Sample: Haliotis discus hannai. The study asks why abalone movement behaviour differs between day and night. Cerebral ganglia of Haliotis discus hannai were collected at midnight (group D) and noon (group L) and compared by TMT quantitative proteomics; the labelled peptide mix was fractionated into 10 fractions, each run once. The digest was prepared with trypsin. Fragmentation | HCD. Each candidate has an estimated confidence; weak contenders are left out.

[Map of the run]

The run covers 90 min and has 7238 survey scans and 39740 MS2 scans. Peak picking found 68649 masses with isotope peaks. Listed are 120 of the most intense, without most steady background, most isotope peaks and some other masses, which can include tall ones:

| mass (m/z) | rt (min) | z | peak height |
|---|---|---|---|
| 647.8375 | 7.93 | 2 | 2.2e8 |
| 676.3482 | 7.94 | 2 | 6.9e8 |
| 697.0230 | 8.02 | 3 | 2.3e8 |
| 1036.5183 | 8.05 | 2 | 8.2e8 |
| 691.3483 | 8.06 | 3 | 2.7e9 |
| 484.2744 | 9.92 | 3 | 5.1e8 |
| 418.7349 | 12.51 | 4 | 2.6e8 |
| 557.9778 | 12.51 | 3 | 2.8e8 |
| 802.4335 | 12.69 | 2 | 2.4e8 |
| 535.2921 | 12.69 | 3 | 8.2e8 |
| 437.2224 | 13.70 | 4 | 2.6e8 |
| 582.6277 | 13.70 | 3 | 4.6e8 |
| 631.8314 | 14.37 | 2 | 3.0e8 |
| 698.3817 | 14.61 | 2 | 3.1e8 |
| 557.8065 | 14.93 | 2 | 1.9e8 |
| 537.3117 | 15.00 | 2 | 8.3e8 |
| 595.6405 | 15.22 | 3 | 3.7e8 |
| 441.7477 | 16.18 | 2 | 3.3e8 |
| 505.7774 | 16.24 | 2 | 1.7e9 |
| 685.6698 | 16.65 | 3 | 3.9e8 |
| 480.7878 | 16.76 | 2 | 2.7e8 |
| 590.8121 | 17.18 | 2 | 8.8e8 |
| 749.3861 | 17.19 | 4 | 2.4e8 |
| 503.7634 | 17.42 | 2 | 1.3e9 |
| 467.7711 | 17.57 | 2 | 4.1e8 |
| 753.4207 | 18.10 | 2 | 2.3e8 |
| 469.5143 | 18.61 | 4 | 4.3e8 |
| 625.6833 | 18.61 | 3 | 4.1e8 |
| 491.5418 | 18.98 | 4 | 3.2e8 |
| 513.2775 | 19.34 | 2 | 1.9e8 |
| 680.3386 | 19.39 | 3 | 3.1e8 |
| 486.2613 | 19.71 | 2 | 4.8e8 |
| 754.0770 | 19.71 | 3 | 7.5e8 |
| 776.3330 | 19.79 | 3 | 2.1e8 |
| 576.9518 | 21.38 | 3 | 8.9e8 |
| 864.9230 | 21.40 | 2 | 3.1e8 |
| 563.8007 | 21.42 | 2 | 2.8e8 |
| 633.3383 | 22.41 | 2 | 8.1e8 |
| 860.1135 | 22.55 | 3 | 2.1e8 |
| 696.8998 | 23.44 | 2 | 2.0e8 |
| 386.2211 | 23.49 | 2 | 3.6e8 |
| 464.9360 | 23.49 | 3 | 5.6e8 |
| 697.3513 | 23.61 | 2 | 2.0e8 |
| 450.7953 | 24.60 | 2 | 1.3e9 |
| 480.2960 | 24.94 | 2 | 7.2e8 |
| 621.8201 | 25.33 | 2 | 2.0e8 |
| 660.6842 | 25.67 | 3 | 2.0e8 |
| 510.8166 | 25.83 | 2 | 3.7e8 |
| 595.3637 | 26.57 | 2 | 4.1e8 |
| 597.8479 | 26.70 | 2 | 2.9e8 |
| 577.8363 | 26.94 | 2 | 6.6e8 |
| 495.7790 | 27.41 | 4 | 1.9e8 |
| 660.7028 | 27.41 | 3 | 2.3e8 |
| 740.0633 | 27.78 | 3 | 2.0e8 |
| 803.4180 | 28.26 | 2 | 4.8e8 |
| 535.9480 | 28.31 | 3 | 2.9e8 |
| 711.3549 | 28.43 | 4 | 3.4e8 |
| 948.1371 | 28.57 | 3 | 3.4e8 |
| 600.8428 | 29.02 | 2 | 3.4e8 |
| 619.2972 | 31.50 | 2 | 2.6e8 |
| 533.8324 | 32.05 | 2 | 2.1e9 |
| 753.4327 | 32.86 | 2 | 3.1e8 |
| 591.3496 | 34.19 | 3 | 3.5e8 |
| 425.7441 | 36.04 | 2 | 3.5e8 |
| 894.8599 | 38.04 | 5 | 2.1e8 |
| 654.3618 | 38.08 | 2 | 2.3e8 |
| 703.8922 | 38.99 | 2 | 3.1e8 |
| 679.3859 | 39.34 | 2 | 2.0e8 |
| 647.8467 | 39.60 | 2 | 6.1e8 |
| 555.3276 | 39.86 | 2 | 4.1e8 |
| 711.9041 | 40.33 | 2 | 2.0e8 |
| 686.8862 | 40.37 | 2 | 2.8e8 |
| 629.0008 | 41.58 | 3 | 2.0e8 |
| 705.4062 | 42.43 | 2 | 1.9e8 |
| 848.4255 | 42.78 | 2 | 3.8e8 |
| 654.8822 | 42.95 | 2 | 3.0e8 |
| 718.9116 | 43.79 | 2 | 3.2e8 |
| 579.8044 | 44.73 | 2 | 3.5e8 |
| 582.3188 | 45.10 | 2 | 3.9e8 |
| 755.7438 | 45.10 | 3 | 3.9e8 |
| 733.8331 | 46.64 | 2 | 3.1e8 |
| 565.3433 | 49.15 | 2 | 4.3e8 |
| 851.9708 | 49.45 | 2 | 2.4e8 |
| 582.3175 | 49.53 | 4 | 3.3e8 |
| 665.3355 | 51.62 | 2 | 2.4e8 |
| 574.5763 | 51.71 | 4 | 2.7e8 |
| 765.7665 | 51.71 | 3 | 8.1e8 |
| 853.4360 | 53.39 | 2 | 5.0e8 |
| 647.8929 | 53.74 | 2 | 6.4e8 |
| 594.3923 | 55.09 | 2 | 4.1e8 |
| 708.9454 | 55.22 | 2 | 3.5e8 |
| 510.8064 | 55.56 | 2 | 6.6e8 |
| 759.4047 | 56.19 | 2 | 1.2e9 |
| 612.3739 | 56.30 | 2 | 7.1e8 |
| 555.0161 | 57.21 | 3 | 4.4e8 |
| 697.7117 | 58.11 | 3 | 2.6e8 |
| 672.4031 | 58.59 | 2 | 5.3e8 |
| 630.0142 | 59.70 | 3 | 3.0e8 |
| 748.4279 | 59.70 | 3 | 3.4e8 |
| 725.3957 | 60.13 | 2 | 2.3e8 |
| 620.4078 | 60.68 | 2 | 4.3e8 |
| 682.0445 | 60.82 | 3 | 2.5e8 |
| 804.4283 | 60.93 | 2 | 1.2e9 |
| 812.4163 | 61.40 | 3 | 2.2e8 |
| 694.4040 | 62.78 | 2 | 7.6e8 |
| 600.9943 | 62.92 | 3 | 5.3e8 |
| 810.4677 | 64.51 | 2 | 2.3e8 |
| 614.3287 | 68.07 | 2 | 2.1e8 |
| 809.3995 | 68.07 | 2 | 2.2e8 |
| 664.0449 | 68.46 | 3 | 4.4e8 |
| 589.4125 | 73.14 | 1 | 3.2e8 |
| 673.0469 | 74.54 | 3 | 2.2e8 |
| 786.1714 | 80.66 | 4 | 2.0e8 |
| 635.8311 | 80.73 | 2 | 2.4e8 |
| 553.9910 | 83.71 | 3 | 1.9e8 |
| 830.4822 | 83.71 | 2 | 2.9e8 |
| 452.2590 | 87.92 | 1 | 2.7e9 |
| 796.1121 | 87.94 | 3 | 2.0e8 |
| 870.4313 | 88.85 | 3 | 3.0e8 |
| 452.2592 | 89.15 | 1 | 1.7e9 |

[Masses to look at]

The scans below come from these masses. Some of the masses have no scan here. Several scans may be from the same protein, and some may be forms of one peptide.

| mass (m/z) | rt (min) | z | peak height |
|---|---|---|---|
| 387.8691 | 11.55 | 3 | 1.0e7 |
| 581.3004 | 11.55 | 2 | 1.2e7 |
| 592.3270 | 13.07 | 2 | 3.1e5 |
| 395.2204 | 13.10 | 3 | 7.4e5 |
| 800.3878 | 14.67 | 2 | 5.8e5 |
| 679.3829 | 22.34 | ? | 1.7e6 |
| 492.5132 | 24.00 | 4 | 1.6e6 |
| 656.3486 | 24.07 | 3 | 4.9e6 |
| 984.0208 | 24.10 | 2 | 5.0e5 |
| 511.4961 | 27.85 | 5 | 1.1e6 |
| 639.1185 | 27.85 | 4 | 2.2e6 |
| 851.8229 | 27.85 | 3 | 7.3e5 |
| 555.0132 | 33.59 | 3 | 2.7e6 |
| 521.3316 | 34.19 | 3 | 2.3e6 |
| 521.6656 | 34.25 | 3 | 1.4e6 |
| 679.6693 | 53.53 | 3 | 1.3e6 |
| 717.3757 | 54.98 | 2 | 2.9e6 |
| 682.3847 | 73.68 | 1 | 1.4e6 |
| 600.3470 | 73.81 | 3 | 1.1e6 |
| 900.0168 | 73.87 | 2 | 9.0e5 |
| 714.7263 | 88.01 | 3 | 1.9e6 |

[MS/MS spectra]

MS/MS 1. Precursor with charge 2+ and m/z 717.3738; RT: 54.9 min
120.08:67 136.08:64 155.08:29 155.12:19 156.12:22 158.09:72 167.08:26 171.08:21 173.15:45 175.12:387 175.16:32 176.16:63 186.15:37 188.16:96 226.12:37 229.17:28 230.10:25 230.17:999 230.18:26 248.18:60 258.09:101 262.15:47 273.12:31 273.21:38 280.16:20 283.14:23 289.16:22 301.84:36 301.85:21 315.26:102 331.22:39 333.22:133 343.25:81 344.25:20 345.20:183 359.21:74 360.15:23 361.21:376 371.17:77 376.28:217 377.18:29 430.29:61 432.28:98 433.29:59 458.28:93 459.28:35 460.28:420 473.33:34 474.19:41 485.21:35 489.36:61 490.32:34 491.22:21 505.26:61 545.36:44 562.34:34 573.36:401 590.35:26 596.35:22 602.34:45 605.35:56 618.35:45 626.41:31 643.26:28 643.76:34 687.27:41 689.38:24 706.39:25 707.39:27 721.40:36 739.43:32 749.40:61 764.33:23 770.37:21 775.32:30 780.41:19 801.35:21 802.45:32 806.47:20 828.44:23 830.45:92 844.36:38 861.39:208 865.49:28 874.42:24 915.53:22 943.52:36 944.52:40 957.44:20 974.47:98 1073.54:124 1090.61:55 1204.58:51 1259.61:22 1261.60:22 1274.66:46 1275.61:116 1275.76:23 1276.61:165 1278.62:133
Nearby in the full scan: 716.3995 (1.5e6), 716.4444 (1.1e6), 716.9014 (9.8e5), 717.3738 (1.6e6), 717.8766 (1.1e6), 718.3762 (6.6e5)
Suggested sequence: [+229.1629]-MVLPC[+57.0215]INSDR
Certainty: 99%
Fragment assignments:
158.09,y1-NH3
175.12,y1
230.17,tag ion
273.12,y2-NH3
333.22,a1
360.15,y3-NH3
361.21,b1
371.17,LPC[+57.0215] internal
377.18,y3
432.28,a2
460.28,b2
474.19,y4-NH3
485.21,PC[+57.0215]IN internal
491.22,y4
545.36,a3
573.36,b3
687.27,PC[+57.0215]INSD internal
764.33,y6
802.45,a5
830.45,b5
844.36,y7-NH3
861.39,y7
915.53,a6
943.52,b6
944.52,b6 isotope
957.44,y8-NH3
974.47,y8
1073.54,y9

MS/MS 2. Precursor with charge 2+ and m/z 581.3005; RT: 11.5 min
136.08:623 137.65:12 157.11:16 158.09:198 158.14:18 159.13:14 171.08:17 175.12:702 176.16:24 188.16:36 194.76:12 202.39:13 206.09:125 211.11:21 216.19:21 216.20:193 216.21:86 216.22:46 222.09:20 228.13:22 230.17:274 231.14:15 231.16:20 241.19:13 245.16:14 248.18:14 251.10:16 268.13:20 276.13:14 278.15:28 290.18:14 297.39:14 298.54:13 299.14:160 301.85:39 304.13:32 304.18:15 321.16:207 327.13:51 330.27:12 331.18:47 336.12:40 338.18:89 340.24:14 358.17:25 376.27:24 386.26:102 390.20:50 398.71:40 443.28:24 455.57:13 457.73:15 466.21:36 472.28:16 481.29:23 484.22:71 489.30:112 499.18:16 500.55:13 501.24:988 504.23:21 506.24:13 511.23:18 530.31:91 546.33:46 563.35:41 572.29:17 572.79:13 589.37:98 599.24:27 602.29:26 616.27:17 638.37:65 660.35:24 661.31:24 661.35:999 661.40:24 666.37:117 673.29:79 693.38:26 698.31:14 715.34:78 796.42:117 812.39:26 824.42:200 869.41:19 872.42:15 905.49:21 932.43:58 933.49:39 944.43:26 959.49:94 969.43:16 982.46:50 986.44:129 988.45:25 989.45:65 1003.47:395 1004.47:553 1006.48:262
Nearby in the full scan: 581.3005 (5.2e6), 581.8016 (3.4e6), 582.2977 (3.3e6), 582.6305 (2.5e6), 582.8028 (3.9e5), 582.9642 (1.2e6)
Suggested sequence: MK[+229.1629]GDYYR
Certainty: 95%
Fragment assignments:
136.08,imm. Y
157.11,y1-H2O
158.09,y1-NH3
175.12,y1
230.17,tag ion
299.14,YY-CO internal
321.16,y2-NH3
327.13,YY internal
331.18,b4^2
336.12,GDY internal
338.18,y2
472.28,b2-NH3
484.22,y3-NH3
489.30,b2
499.18,GDYY internal
501.24,y3
530.31,K[+229.1629]GD internal
546.33,b3
572.29,parent-H2O^2
572.79,parent-NH3^2
599.24,y4-NH3
616.27,y4
661.35,b4
673.29,y5
693.38,K[+229.1629]GDY internal
796.42,a5
824.42,b5

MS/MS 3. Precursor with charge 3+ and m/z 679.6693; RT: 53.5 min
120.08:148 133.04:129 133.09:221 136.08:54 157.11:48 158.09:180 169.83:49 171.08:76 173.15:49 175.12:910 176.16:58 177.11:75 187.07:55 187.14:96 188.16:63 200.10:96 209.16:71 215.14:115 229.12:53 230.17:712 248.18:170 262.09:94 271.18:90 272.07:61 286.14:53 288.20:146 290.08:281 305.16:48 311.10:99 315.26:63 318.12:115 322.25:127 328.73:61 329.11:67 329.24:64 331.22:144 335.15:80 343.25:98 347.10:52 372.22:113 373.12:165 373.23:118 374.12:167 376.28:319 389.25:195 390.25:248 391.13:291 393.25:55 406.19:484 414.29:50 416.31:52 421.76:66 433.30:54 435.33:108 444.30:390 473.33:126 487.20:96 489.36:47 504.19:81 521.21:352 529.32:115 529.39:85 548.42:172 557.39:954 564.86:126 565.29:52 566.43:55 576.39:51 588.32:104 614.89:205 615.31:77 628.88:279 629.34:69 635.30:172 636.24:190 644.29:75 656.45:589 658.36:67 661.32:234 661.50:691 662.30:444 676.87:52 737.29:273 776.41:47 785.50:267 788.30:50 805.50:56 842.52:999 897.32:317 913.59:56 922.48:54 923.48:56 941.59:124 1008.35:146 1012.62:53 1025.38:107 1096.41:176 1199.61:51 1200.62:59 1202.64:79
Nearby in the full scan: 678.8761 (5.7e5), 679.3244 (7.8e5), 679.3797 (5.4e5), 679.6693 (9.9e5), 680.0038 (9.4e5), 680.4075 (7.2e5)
Suggested sequence: [+229.1629]-TLLVEGVAQC[+57.0215]TDDAC[+57.0215]R
Certainty: 99%
Fragment assignments:
133.04,imm. C(cam)
157.11,y1-H2O
158.09,y1-NH3
175.12,y1
187.07,EG internal
200.10,AQ internal
229.12,VE internal
230.17,tag ion
262.09,C[+57.0215]T internal
286.14,VEG internal
318.12,y2-NH3
331.22,b1
335.15,y2
347.10,DAC[+57.0215] internal
406.19,y3
416.31,a2
444.30,b2
504.19,y4-NH3
521.21,y4
529.39,a3
557.39,b3
636.24,y5
656.45,b4
737.29,y6
785.50,b5
842.52,b6
897.32,y7
913.59,a7
941.59,b7
1008.35,y8-NH3
1012.62,b8
1025.38,y8
1096.41,y9

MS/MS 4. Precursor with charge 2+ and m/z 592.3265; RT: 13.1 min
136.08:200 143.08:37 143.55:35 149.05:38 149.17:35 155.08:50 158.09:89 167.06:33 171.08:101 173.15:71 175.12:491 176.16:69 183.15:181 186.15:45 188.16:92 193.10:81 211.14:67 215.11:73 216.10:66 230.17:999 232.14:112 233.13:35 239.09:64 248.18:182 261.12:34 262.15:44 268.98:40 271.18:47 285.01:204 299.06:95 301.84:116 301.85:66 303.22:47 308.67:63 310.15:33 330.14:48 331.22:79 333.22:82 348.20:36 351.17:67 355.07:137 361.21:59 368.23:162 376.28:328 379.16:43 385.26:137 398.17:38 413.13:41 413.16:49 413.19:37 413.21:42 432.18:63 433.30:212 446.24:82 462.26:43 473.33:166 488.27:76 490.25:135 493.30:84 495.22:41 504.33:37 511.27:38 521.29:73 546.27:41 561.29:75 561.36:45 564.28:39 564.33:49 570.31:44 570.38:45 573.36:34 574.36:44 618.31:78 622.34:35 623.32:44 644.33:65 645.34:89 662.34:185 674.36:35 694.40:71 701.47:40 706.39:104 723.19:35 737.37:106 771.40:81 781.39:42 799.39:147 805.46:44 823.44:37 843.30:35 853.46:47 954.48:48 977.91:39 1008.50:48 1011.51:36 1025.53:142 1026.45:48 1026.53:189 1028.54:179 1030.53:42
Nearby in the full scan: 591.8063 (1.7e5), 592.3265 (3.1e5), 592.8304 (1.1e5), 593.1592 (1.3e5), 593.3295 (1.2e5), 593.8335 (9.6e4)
Suggested sequence: [+229.1629]-MEATHPIR
Certainty: 99%
Fragment assignments:
158.09,y1-NH3
175.12,y1
230.17,tag ion
271.18,y2-NH3
310.15,ATH internal
333.22,a1
348.20,HPI internal
361.21,b1
368.23,y3-NH3
385.26,y3
462.26,a2
490.25,b2
561.29,b3
644.33,b4-H2O
662.34,b4
694.40,y6
771.40,a5
781.39,b5-H2O
799.39,b5
823.44,y7

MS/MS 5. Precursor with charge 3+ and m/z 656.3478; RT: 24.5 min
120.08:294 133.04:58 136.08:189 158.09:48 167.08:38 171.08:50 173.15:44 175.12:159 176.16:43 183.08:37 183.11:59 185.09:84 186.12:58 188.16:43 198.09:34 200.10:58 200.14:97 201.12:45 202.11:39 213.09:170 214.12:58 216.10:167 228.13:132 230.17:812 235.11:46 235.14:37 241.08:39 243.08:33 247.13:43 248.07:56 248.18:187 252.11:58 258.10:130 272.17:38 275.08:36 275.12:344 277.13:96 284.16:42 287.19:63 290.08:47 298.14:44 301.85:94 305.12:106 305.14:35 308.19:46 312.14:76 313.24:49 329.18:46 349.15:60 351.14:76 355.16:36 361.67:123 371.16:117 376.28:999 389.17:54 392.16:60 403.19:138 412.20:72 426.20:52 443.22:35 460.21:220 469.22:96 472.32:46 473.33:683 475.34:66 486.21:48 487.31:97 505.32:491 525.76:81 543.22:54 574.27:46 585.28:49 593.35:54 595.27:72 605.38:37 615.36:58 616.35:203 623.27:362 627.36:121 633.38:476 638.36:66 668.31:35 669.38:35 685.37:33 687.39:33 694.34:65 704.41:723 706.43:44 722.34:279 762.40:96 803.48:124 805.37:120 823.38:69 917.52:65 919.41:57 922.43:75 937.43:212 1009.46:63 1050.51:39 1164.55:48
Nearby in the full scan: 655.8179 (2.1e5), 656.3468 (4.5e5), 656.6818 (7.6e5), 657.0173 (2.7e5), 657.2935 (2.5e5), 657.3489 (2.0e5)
Suggested sequence: HHNAYVTNLNVAQEK[+229.1629]
Certainty: 99%
Fragment assignments:
136.08,imm. Y
183.11,VT-H2O internal
186.12,NV-CO internal
198.09,TN-H2O internal
200.10,AQ internal
200.14,NL-CO internal
201.12,VT internal
214.12,NV internal
216.10,TN internal
228.13,NL internal
230.17,tag ion
235.11,AY internal
247.13,a2
252.11,HN internal
275.12,b2
308.19,y3-H2O^2
312.14,b5^2
329.18,TNL internal
349.15,NAY internal
361.67,b6^2
371.16,b3-H2O
376.28,y1
389.17,b3
403.19,b7-H2O^2
412.20,b7^2
443.22,TNLN internal
460.21,b4
469.22,b8^2
486.21,HNAY internal
487.31,y2-H2O
505.32,y2
525.76,b9^2
574.27,b10-NH3^2
595.27,a5
615.36,y3-H2O
616.35,y3-NH3
623.27,b5
633.38,y3
687.39,y4-NH3
694.34,a6
704.41,y4
722.34,b6
803.48,y5
805.37,b7-H2O
823.38,b7
917.52,y6
919.41,b8-H2O
937.43,b8
1050.51,b9
1164.55,b10

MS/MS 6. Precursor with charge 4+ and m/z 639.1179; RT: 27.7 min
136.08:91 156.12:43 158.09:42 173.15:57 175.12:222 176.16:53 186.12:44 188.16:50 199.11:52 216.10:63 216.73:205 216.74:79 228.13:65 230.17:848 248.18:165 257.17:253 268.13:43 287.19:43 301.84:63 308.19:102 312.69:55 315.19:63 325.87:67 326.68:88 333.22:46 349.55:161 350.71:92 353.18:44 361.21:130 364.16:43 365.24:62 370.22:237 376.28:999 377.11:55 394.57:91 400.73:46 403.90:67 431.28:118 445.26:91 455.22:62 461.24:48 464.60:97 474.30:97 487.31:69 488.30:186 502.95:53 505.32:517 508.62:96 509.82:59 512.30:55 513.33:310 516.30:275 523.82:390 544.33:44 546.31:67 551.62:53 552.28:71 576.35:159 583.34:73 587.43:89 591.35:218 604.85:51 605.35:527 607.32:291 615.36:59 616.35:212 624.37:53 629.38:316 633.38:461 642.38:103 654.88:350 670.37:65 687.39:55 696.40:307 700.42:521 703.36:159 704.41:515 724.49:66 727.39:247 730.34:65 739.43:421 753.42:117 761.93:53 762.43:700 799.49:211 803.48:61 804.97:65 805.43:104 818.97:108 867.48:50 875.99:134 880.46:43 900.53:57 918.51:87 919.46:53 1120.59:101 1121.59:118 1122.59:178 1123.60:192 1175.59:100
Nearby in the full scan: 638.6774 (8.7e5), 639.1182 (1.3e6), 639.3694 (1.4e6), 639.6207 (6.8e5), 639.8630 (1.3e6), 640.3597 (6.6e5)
Against scan 5, this peptide measures about 586.42 Da heavier. The peaks in common include that scan's y1, y2, y3, y4 and y5. Moved by the same mass, divided by the ion's charge: scan 5's b5^2 to 605.35 (b6^2 here), b6^2 to 654.88 (b7^2 here), b8^2 to 762.43 (b9^2 here), b9^2 to 818.97 (b10^2 here).
Suggested sequence: [+229.1629]-K[+229.1629]HHNAYVTNLNVAQEK[+229.1629]
Certainty: 99%
Fragment assignments:
136.08,imm. Y
216.10,TN internal
228.13,NL internal
230.17,tag ion
308.19,y3-H2O^2
325.87,b4^3
349.55,b5^3
376.28,y1
403.90,b6^3
431.28,b3^2
487.31,y2-H2O
488.30,b4^2
505.32,y2
508.62,b9^3
523.82,b5^2
546.31,b10^3
587.43,b1
605.35,b6^2
615.36,y3-H2O
616.35,y3-NH3
633.38,y3
654.88,b7^2
687.39,y4-NH3
696.40,b8-H2O^2
704.41,y4
724.49,b2
753.42,b9-H2O^2
762.43,b9^2
803.48,y5
818.97,b10^2
867.48,b11-NH3^2
875.99,b11^2

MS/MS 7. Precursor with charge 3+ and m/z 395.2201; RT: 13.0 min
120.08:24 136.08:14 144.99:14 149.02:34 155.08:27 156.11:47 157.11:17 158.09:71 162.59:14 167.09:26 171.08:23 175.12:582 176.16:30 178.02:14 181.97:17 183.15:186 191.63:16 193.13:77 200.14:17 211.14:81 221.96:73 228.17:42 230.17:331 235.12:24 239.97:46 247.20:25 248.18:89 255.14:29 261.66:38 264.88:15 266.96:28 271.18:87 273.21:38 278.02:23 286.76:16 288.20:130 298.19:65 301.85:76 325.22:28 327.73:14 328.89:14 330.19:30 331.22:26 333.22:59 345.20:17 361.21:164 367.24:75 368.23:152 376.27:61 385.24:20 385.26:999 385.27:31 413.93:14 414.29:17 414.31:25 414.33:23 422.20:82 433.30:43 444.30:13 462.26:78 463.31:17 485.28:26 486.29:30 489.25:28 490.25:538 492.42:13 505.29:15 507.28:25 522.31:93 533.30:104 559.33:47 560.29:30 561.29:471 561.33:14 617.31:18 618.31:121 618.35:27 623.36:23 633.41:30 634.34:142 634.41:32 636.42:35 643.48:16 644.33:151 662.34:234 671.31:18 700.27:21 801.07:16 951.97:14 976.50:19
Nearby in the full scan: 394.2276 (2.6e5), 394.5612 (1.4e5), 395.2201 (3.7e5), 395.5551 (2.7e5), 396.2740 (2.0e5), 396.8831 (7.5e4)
Same neutral mass as scan 4, at another charge and at about the same time. Recurring here: that scan's b1, b2, b3, b4, y1 and y3.
Suggested sequence: [+229.1629]-MEATHPIR
Certainty: 99%
Fragment assignments:
157.11,y1-H2O
158.09,y1-NH3
175.12,y1
183.15,PI-CO internal
193.13,y3^2
211.14,PI internal
230.17,tag ion
235.12,HP internal
261.66,y4^2
271.18,y2-NH3
288.20,y2
333.22,a1
361.21,b1
367.24,y3-H2O
368.23,y3-NH3
385.26,y3
462.26,a2
490.25,b2
505.29,y4-NH3
522.31,y4
533.30,a3
561.29,b3
623.36,y5
634.34,a4
644.33,b4-H2O
662.34,b4

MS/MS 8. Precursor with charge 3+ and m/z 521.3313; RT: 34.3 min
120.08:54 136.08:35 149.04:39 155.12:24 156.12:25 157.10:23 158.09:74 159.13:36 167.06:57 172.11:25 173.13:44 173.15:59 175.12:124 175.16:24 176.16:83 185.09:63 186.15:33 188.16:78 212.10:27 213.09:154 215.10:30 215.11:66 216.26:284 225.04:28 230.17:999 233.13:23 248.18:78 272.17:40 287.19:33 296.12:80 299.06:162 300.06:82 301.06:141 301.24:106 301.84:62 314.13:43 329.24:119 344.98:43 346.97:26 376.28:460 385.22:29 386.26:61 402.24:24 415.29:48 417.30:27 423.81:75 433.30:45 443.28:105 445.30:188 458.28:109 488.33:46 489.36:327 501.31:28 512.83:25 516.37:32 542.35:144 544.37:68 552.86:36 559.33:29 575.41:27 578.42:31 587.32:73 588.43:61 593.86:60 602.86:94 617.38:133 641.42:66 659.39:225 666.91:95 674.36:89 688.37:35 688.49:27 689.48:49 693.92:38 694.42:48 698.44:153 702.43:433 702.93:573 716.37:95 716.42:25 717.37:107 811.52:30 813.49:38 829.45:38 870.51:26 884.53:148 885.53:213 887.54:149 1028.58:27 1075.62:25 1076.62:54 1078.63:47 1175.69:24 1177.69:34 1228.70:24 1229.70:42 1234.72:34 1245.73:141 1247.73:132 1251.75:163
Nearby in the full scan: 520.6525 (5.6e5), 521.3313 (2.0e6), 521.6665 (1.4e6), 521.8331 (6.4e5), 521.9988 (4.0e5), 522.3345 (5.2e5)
Suggested sequence: [+229.1629]-VEEELK[+229.1629]K[+229.1629]
Certainty: 90%
Fragment assignments:
230.17,tag ion
301.24,a1
329.24,b1
376.28,y1
423.81,y3^2
458.28,b2
488.33,y4^2
552.86,y5^2
559.33,a3
587.32,b3
593.86,b6^2
617.38,y6^2
688.37,a4
716.37,b4
829.45,b5

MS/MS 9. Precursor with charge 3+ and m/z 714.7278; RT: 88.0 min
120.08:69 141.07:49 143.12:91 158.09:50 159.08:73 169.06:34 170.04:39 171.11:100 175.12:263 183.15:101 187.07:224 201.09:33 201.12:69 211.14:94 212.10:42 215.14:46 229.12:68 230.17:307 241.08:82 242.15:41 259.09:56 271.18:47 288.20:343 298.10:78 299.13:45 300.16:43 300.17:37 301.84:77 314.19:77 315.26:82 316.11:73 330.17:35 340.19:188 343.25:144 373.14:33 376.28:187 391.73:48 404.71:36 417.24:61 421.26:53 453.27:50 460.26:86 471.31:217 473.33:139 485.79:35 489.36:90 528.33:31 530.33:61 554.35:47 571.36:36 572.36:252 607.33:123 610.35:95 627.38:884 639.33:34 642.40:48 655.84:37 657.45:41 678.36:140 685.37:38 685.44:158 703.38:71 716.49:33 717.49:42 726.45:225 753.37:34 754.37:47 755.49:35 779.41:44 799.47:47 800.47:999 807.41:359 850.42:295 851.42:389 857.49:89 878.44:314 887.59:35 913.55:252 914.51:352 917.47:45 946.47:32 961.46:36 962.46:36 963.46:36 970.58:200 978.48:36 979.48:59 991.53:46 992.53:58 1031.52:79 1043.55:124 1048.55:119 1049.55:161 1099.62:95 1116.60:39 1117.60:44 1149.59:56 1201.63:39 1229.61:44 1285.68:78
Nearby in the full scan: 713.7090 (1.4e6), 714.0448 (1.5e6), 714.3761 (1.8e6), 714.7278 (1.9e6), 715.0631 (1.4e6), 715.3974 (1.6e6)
Suggested sequence: [+229.1629]-IQTLDLGEEGMVPLEIR
Certainty: 99%
Fragment assignments:
143.12,LG-CO internal
158.09,y1-NH3
159.08,GE-CO internal
169.06,GE-H2O internal
171.11,LG internal
175.12,y1
183.15,PL-CO internal
187.07,GE internal
201.12,LD-CO internal
211.14,PL internal
215.14,TL internal
229.12,LD internal
230.17,tag ion
241.08,EE-H2O internal
259.09,EE internal
271.18,y2-NH3
288.20,y2
298.10,GEE-H2O internal
300.16,LGE internal
314.19,y5^2
315.26,a1
316.11,GEE internal
330.17,TLD internal
340.19,PLE internal
343.25,b1
373.14,GEEG internal
417.24,y3
453.27,PLEI internal
471.31,b2
530.33,y4
554.35,b3-H2O
572.36,b3
610.35,y5-NH3
627.38,y5
657.45,a4
685.44,b4
726.45,y6
800.47,b5
857.49,y7
913.55,b6
914.51,y8
970.58,b7
1043.55,y9
1099.62,b8
1229.61,y11
1285.68,b10

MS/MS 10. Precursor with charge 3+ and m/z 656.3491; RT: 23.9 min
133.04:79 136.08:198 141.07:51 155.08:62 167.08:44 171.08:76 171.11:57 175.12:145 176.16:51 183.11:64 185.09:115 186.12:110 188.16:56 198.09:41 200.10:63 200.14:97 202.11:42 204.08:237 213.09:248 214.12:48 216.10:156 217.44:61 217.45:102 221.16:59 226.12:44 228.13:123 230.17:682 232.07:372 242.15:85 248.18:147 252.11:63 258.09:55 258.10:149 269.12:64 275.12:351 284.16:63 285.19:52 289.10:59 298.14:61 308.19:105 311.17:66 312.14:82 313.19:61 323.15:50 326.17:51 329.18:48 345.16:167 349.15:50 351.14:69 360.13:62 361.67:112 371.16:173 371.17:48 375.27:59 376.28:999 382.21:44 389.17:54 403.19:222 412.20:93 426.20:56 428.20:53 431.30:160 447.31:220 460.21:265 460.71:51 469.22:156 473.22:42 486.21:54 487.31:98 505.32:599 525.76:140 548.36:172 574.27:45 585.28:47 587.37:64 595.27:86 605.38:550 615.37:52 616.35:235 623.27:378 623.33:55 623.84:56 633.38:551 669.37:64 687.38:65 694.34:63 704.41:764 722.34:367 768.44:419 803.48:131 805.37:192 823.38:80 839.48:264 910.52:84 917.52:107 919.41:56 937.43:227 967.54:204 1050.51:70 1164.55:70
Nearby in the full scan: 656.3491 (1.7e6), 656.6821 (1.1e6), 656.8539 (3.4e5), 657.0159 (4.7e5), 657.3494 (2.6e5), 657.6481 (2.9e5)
The same precursor as scan 5. The peaks in common include scan 5's b9^2, b10, y1, y2, y3, y4, y5 and y6.
Suggested sequence: HHNAYVTNLNVAQEK[+229.1629]
Certainty: 99%
Fragment assignments:
136.08,imm. Y
171.11,VA internal
186.12,NV-CO internal
198.09,TN-H2O internal
200.10,AQ internal
200.14,NL-CO internal
214.12,NV internal
216.10,TN internal
228.13,NL internal
230.17,tag ion
252.11,HN internal
275.12,b2
308.19,y3-H2O^2
311.17,TNL-H2O internal
312.14,b5^2
323.15,HNA internal
329.18,TNL internal
349.15,NAY internal
361.67,b6^2
371.16,b3-H2O
376.28,y1
389.17,b3
403.19,b7-H2O^2
412.20,b7^2
460.21,b4
469.22,b8^2
486.21,HNAY internal
487.31,y2-H2O
505.32,y2
525.76,b9^2
574.27,b10-NH3^2
595.27,a5
615.37,y3-H2O
616.35,y3-NH3
623.27,b5
633.38,y3
687.38,y4-NH3
694.34,a6
704.41,y4
722.34,b6
803.48,y5
805.37,b7-H2O
823.38,b7
917.52,y6
919.41,b8-H2O
937.43,b8
1050.51,b9
1164.55,b10

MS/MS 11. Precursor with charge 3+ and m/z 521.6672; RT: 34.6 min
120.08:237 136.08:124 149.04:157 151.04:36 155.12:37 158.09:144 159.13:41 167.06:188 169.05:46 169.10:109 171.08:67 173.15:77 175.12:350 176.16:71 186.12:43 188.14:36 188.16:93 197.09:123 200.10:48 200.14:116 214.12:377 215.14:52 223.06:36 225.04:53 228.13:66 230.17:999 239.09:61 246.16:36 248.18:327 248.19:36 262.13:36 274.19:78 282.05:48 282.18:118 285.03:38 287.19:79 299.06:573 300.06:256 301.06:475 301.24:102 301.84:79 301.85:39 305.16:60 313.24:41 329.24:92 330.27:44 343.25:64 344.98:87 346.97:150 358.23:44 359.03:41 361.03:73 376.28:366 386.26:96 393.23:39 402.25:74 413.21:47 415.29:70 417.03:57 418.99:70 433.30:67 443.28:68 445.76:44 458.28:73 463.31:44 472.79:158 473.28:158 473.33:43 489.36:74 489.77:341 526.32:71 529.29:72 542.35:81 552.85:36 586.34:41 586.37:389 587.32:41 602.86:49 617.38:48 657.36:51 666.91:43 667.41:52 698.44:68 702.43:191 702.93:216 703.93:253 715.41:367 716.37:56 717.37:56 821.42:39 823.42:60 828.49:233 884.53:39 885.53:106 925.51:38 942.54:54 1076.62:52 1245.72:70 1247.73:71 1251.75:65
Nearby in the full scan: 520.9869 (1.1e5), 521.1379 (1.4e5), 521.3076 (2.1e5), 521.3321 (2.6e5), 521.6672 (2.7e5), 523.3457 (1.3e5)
Suggested sequence: [+229.1629]-VEEELK[+229.1629]K[+229.1629] picked at isotope +1
Certainty: 60%
Fragment assignments:
230.17,tag ion
301.24,a1
329.24,b1
376.28,y1
458.28,b2
552.85,y5^2
587.32,b3
617.38,y6^2
716.37,b4
717.37,b4 isotope

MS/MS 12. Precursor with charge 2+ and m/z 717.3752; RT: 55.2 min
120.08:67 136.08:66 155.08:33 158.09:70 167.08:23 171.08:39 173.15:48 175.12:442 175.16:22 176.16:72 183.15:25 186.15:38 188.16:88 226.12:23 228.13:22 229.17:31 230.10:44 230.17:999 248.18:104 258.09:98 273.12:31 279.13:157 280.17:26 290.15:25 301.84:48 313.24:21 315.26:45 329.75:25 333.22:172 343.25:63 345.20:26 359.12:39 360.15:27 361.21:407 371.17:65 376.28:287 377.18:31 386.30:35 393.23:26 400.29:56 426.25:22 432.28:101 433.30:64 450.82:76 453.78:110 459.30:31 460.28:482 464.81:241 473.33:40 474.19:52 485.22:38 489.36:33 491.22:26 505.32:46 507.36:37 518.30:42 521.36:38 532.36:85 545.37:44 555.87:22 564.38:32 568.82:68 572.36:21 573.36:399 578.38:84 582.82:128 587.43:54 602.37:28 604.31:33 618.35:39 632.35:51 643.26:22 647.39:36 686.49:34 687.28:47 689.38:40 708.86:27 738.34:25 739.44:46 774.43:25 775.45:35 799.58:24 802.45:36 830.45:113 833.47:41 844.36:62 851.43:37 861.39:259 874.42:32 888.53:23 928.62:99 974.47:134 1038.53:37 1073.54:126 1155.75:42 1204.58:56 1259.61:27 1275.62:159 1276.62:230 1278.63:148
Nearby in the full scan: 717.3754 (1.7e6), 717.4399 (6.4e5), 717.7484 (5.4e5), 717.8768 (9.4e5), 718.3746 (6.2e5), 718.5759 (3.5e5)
The same precursor as scan 1 and at about the same time. The peaks in common include scan 1's b3, b5, y1, y3, y4, y7, y8 and y9.
Suggested sequence: [+229.1629]-MVLPC[+57.0215]INSDR
Certainty: 99%
Fragment assignments:
158.09,y1-NH3
175.12,y1
230.17,tag ion
273.12,y2-NH3
290.15,y2
333.22,a1
360.15,y3-NH3
361.21,b1
371.17,LPC[+57.0215] internal
377.18,y3
432.28,a2
460.28,b2
474.19,y4-NH3
485.22,PC[+57.0215]IN internal
491.22,y4
545.37,a3
573.36,b3
604.31,y5
687.28,PC[+57.0215]INSD internal
708.86,parent-NH3^2
802.45,a5
830.45,b5
844.36,y7-NH3
861.39,y7
974.47,y8
1073.54,y9

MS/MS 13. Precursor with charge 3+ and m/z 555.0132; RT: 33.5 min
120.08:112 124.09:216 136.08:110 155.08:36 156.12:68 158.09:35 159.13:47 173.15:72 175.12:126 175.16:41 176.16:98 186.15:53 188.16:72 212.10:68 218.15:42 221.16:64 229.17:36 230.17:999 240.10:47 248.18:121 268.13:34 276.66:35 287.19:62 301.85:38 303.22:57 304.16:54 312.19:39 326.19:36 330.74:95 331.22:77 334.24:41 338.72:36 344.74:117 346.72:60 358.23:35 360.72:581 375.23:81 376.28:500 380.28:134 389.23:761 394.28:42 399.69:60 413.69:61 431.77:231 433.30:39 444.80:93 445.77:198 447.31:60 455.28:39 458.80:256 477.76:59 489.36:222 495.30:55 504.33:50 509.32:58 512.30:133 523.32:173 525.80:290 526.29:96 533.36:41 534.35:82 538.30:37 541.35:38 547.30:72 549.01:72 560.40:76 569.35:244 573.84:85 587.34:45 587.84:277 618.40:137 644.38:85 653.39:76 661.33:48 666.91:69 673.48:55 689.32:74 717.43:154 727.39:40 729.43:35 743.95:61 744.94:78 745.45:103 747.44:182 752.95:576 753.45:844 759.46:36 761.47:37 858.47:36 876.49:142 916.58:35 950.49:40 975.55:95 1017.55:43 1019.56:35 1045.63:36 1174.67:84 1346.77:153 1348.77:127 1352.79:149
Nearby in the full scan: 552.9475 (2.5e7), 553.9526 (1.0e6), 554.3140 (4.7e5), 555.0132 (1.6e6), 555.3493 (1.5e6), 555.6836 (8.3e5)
Suggested sequence: [+229.1629]-TK[+229.1629]VEEELK[+229.1629]
Certainty: 99%
Fragment assignments:
230.17,tag ion
303.22,a1
331.22,b1
344.74,b2^2
376.28,y1
394.28,b3^2
458.80,b4^2
489.36,y2
523.32,b5^2
549.01,parent-H2O^3
587.84,b6^2
618.40,y3
644.38,b7^2
666.91,y7^2
729.43,y4-H2O
747.44,y4
858.47,y5-H2O
876.49,y5
916.58,b4
975.55,y6
1045.63,b5
1174.67,b6

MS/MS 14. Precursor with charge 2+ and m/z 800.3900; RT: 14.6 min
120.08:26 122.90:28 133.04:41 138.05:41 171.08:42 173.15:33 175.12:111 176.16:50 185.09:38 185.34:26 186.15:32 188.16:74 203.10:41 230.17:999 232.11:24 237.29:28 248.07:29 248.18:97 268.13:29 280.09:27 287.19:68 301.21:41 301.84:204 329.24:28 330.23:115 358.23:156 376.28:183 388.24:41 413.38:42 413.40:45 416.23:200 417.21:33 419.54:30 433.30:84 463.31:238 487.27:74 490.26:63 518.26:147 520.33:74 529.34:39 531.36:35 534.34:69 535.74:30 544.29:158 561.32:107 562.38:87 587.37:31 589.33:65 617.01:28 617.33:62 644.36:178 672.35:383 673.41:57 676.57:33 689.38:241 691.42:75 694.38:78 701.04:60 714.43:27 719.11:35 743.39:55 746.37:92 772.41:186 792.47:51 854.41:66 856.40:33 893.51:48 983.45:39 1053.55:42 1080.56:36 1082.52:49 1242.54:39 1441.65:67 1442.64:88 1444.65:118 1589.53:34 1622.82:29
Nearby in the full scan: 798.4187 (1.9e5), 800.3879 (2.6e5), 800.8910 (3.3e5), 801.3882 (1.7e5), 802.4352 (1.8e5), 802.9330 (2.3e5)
Suggested sequence: [+229.1629]-QC[+57.0215]VEC[+57.0215]C[+57.0215]TGK[+229.1629]
Certainty: 99%
Fragment assignments:
133.04,imm. C(cam)
230.17,tag ion
330.23,a1
358.23,b1
376.28,y1
433.30,y2
490.26,a2
518.26,b2
534.34,y3
589.33,a3
617.33,b3
694.38,y4
746.37,b4
854.41,y5
983.45,y6
1082.52,y7
1242.54,y8

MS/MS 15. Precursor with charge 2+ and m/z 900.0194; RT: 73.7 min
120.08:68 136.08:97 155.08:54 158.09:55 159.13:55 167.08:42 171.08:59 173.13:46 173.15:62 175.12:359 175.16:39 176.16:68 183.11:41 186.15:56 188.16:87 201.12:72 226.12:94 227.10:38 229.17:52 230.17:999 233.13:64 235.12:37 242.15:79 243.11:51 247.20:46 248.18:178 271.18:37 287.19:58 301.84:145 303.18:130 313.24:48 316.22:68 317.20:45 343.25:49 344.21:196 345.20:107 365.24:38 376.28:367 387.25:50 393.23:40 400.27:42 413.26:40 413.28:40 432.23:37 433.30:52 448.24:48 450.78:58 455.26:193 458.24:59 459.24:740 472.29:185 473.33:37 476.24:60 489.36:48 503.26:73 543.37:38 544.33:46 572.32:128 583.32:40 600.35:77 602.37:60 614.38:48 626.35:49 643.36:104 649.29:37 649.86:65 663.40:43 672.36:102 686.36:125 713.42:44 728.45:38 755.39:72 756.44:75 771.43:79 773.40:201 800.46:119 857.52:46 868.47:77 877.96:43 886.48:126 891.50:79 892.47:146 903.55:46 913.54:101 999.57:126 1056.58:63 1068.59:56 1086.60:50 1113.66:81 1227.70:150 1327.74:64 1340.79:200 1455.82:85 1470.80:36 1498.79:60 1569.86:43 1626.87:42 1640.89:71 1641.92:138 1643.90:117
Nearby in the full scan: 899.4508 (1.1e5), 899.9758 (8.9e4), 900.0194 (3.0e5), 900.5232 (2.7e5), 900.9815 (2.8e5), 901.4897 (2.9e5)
Suggested sequence: [+229.1629]-NDINSIISLQPSLR
Certainty: 99%
Fragment assignments:
158.09,y1-NH3
173.13,SI-CO internal
175.12,y1
183.11,SI-H2O internal
201.12,SI internal
226.12,QP internal
230.17,tag ion
242.15,LQ internal
271.18,y2-NH3
316.22,a1
344.21,b1
455.26,y4-NH3
459.24,b2
472.29,y4
544.33,a3
572.32,b3
583.32,y5-NH3
600.35,y5
686.36,b4
713.42,y6
755.39,b5-H2O
773.40,b5
800.46,y7
868.47,b6-H2O
886.48,b6
891.50,parent-NH3^2
913.54,y8
999.57,b7
1068.59,b8-H2O
1086.60,b8
1113.66,y10
1227.70,y11
1327.74,b10
1340.79,y12
1455.82,y13
Likely interfering peptide: [+229.1629]-IRDLEAELEAEQR (2+, m/z 900.99): y2 303.18, y4 503.26, b3 614.38, b7 1056.58, b11 1498.79

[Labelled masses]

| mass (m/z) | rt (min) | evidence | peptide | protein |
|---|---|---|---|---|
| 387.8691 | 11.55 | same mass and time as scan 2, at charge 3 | MK[+229.1629]GDYYR | 14-3-3zeta (A0A977THL2) |
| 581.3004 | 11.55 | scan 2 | MK[+229.1629]GDYYR | 14-3-3zeta (A0A977THL2) |
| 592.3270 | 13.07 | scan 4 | [+229.1629]-MEATHPIR | 14-3-3zeta (A0A977THL2) |
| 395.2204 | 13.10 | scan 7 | [+229.1629]-MEATHPIR | 14-3-3zeta (A0A977THL2) |
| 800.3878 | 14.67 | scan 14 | [+229.1629]-QC[+57.0215]VEC[+57.0215]C[+57.0215]TGK[+229.1629] | 14-3-3zeta (A0A977THL2) |
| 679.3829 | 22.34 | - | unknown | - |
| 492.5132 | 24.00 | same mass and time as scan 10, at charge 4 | HHNAYVTNLNVAQEK[+229.1629] | Superoxide dismutase (A0A5K5D8C7) |
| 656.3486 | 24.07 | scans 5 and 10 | HHNAYVTNLNVAQEK[+229.1629] | Superoxide dismutase (A0A5K5D8C7) |
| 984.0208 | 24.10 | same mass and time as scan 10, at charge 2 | HHNAYVTNLNVAQEK[+229.1629] | Superoxide dismutase (A0A5K5D8C7) |
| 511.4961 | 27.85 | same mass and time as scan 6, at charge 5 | [+229.1629]-K[+229.1629]HHNAYVTNLNVAQEK[+229.1629] | Superoxide dismutase (A0A5K5D8C7) |
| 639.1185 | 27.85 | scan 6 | [+229.1629]-K[+229.1629]HHNAYVTNLNVAQEK[+229.1629] | Superoxide dismutase (A0A5K5D8C7) |
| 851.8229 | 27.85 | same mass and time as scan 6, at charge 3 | [+229.1629]-K[+229.1629]HHNAYVTNLNVAQEK[+229.1629] | Superoxide dismutase (A0A5K5D8C7) |
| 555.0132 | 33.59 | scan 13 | [+229.1629]-TK[+229.1629]VEEELK[+229.1629] | 14-3-3zeta (A0A977THL2) |
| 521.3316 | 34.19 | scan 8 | [+229.1629]-VEEELK[+229.1629]K[+229.1629] | 14-3-3zeta (A0A977THL2) |
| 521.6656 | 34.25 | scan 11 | [+229.1629]-VEEELK[+229.1629]K[+229.1629] picked at isotope +1 (uncertain) | 14-3-3zeta (A0A977THL2), if the peptide is right |
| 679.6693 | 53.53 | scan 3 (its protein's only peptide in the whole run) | [+229.1629]-TLLVEGVAQC[+57.0215]TDDAC[+57.0215]R | Microsomal triglyceride transfer protein (A0A7T1X390) (rests on one peptide) |
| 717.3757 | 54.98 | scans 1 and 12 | [+229.1629]-MVLPC[+57.0215]INSDR | Methanethiol oxidase (D2JPI4) |
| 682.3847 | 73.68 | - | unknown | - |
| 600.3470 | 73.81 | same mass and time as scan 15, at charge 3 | [+229.1629]-NDINSIISLQPSLR | Superoxide dismutase (A0A5K5D8C7) |
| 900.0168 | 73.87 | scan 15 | [+229.1629]-NDINSIISLQPSLR | Superoxide dismutase (A0A5K5D8C7) |
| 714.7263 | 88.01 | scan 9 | [+229.1629]-IQTLDLGEEGMVPLEIR | Methanethiol oxidase (D2JPI4) |

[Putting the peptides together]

- Scans 1, 9 and 12: 2 peptides of Methanethiol oxidase (D2JPI4, Haliotis discus). These scans cover residues 119-128 and 263-279 of its 497 residues.
- Scans 2, 4, 7, 8, 13 and 14: 5 peptides of 14-3-3zeta (A0A977THL2, Haliotis discus). These scans cover residues 31-39, 97-105, 148-154 and 187-194 of its 273 residues. Scan 11 may belong here too.
- Scans 5, 6, 10 and 15: 3 peptides of Superoxide dismutase (A0A5K5D8C7, Haliotis discus). These scans cover residues 55-70 and 78-91 of its 226 residues.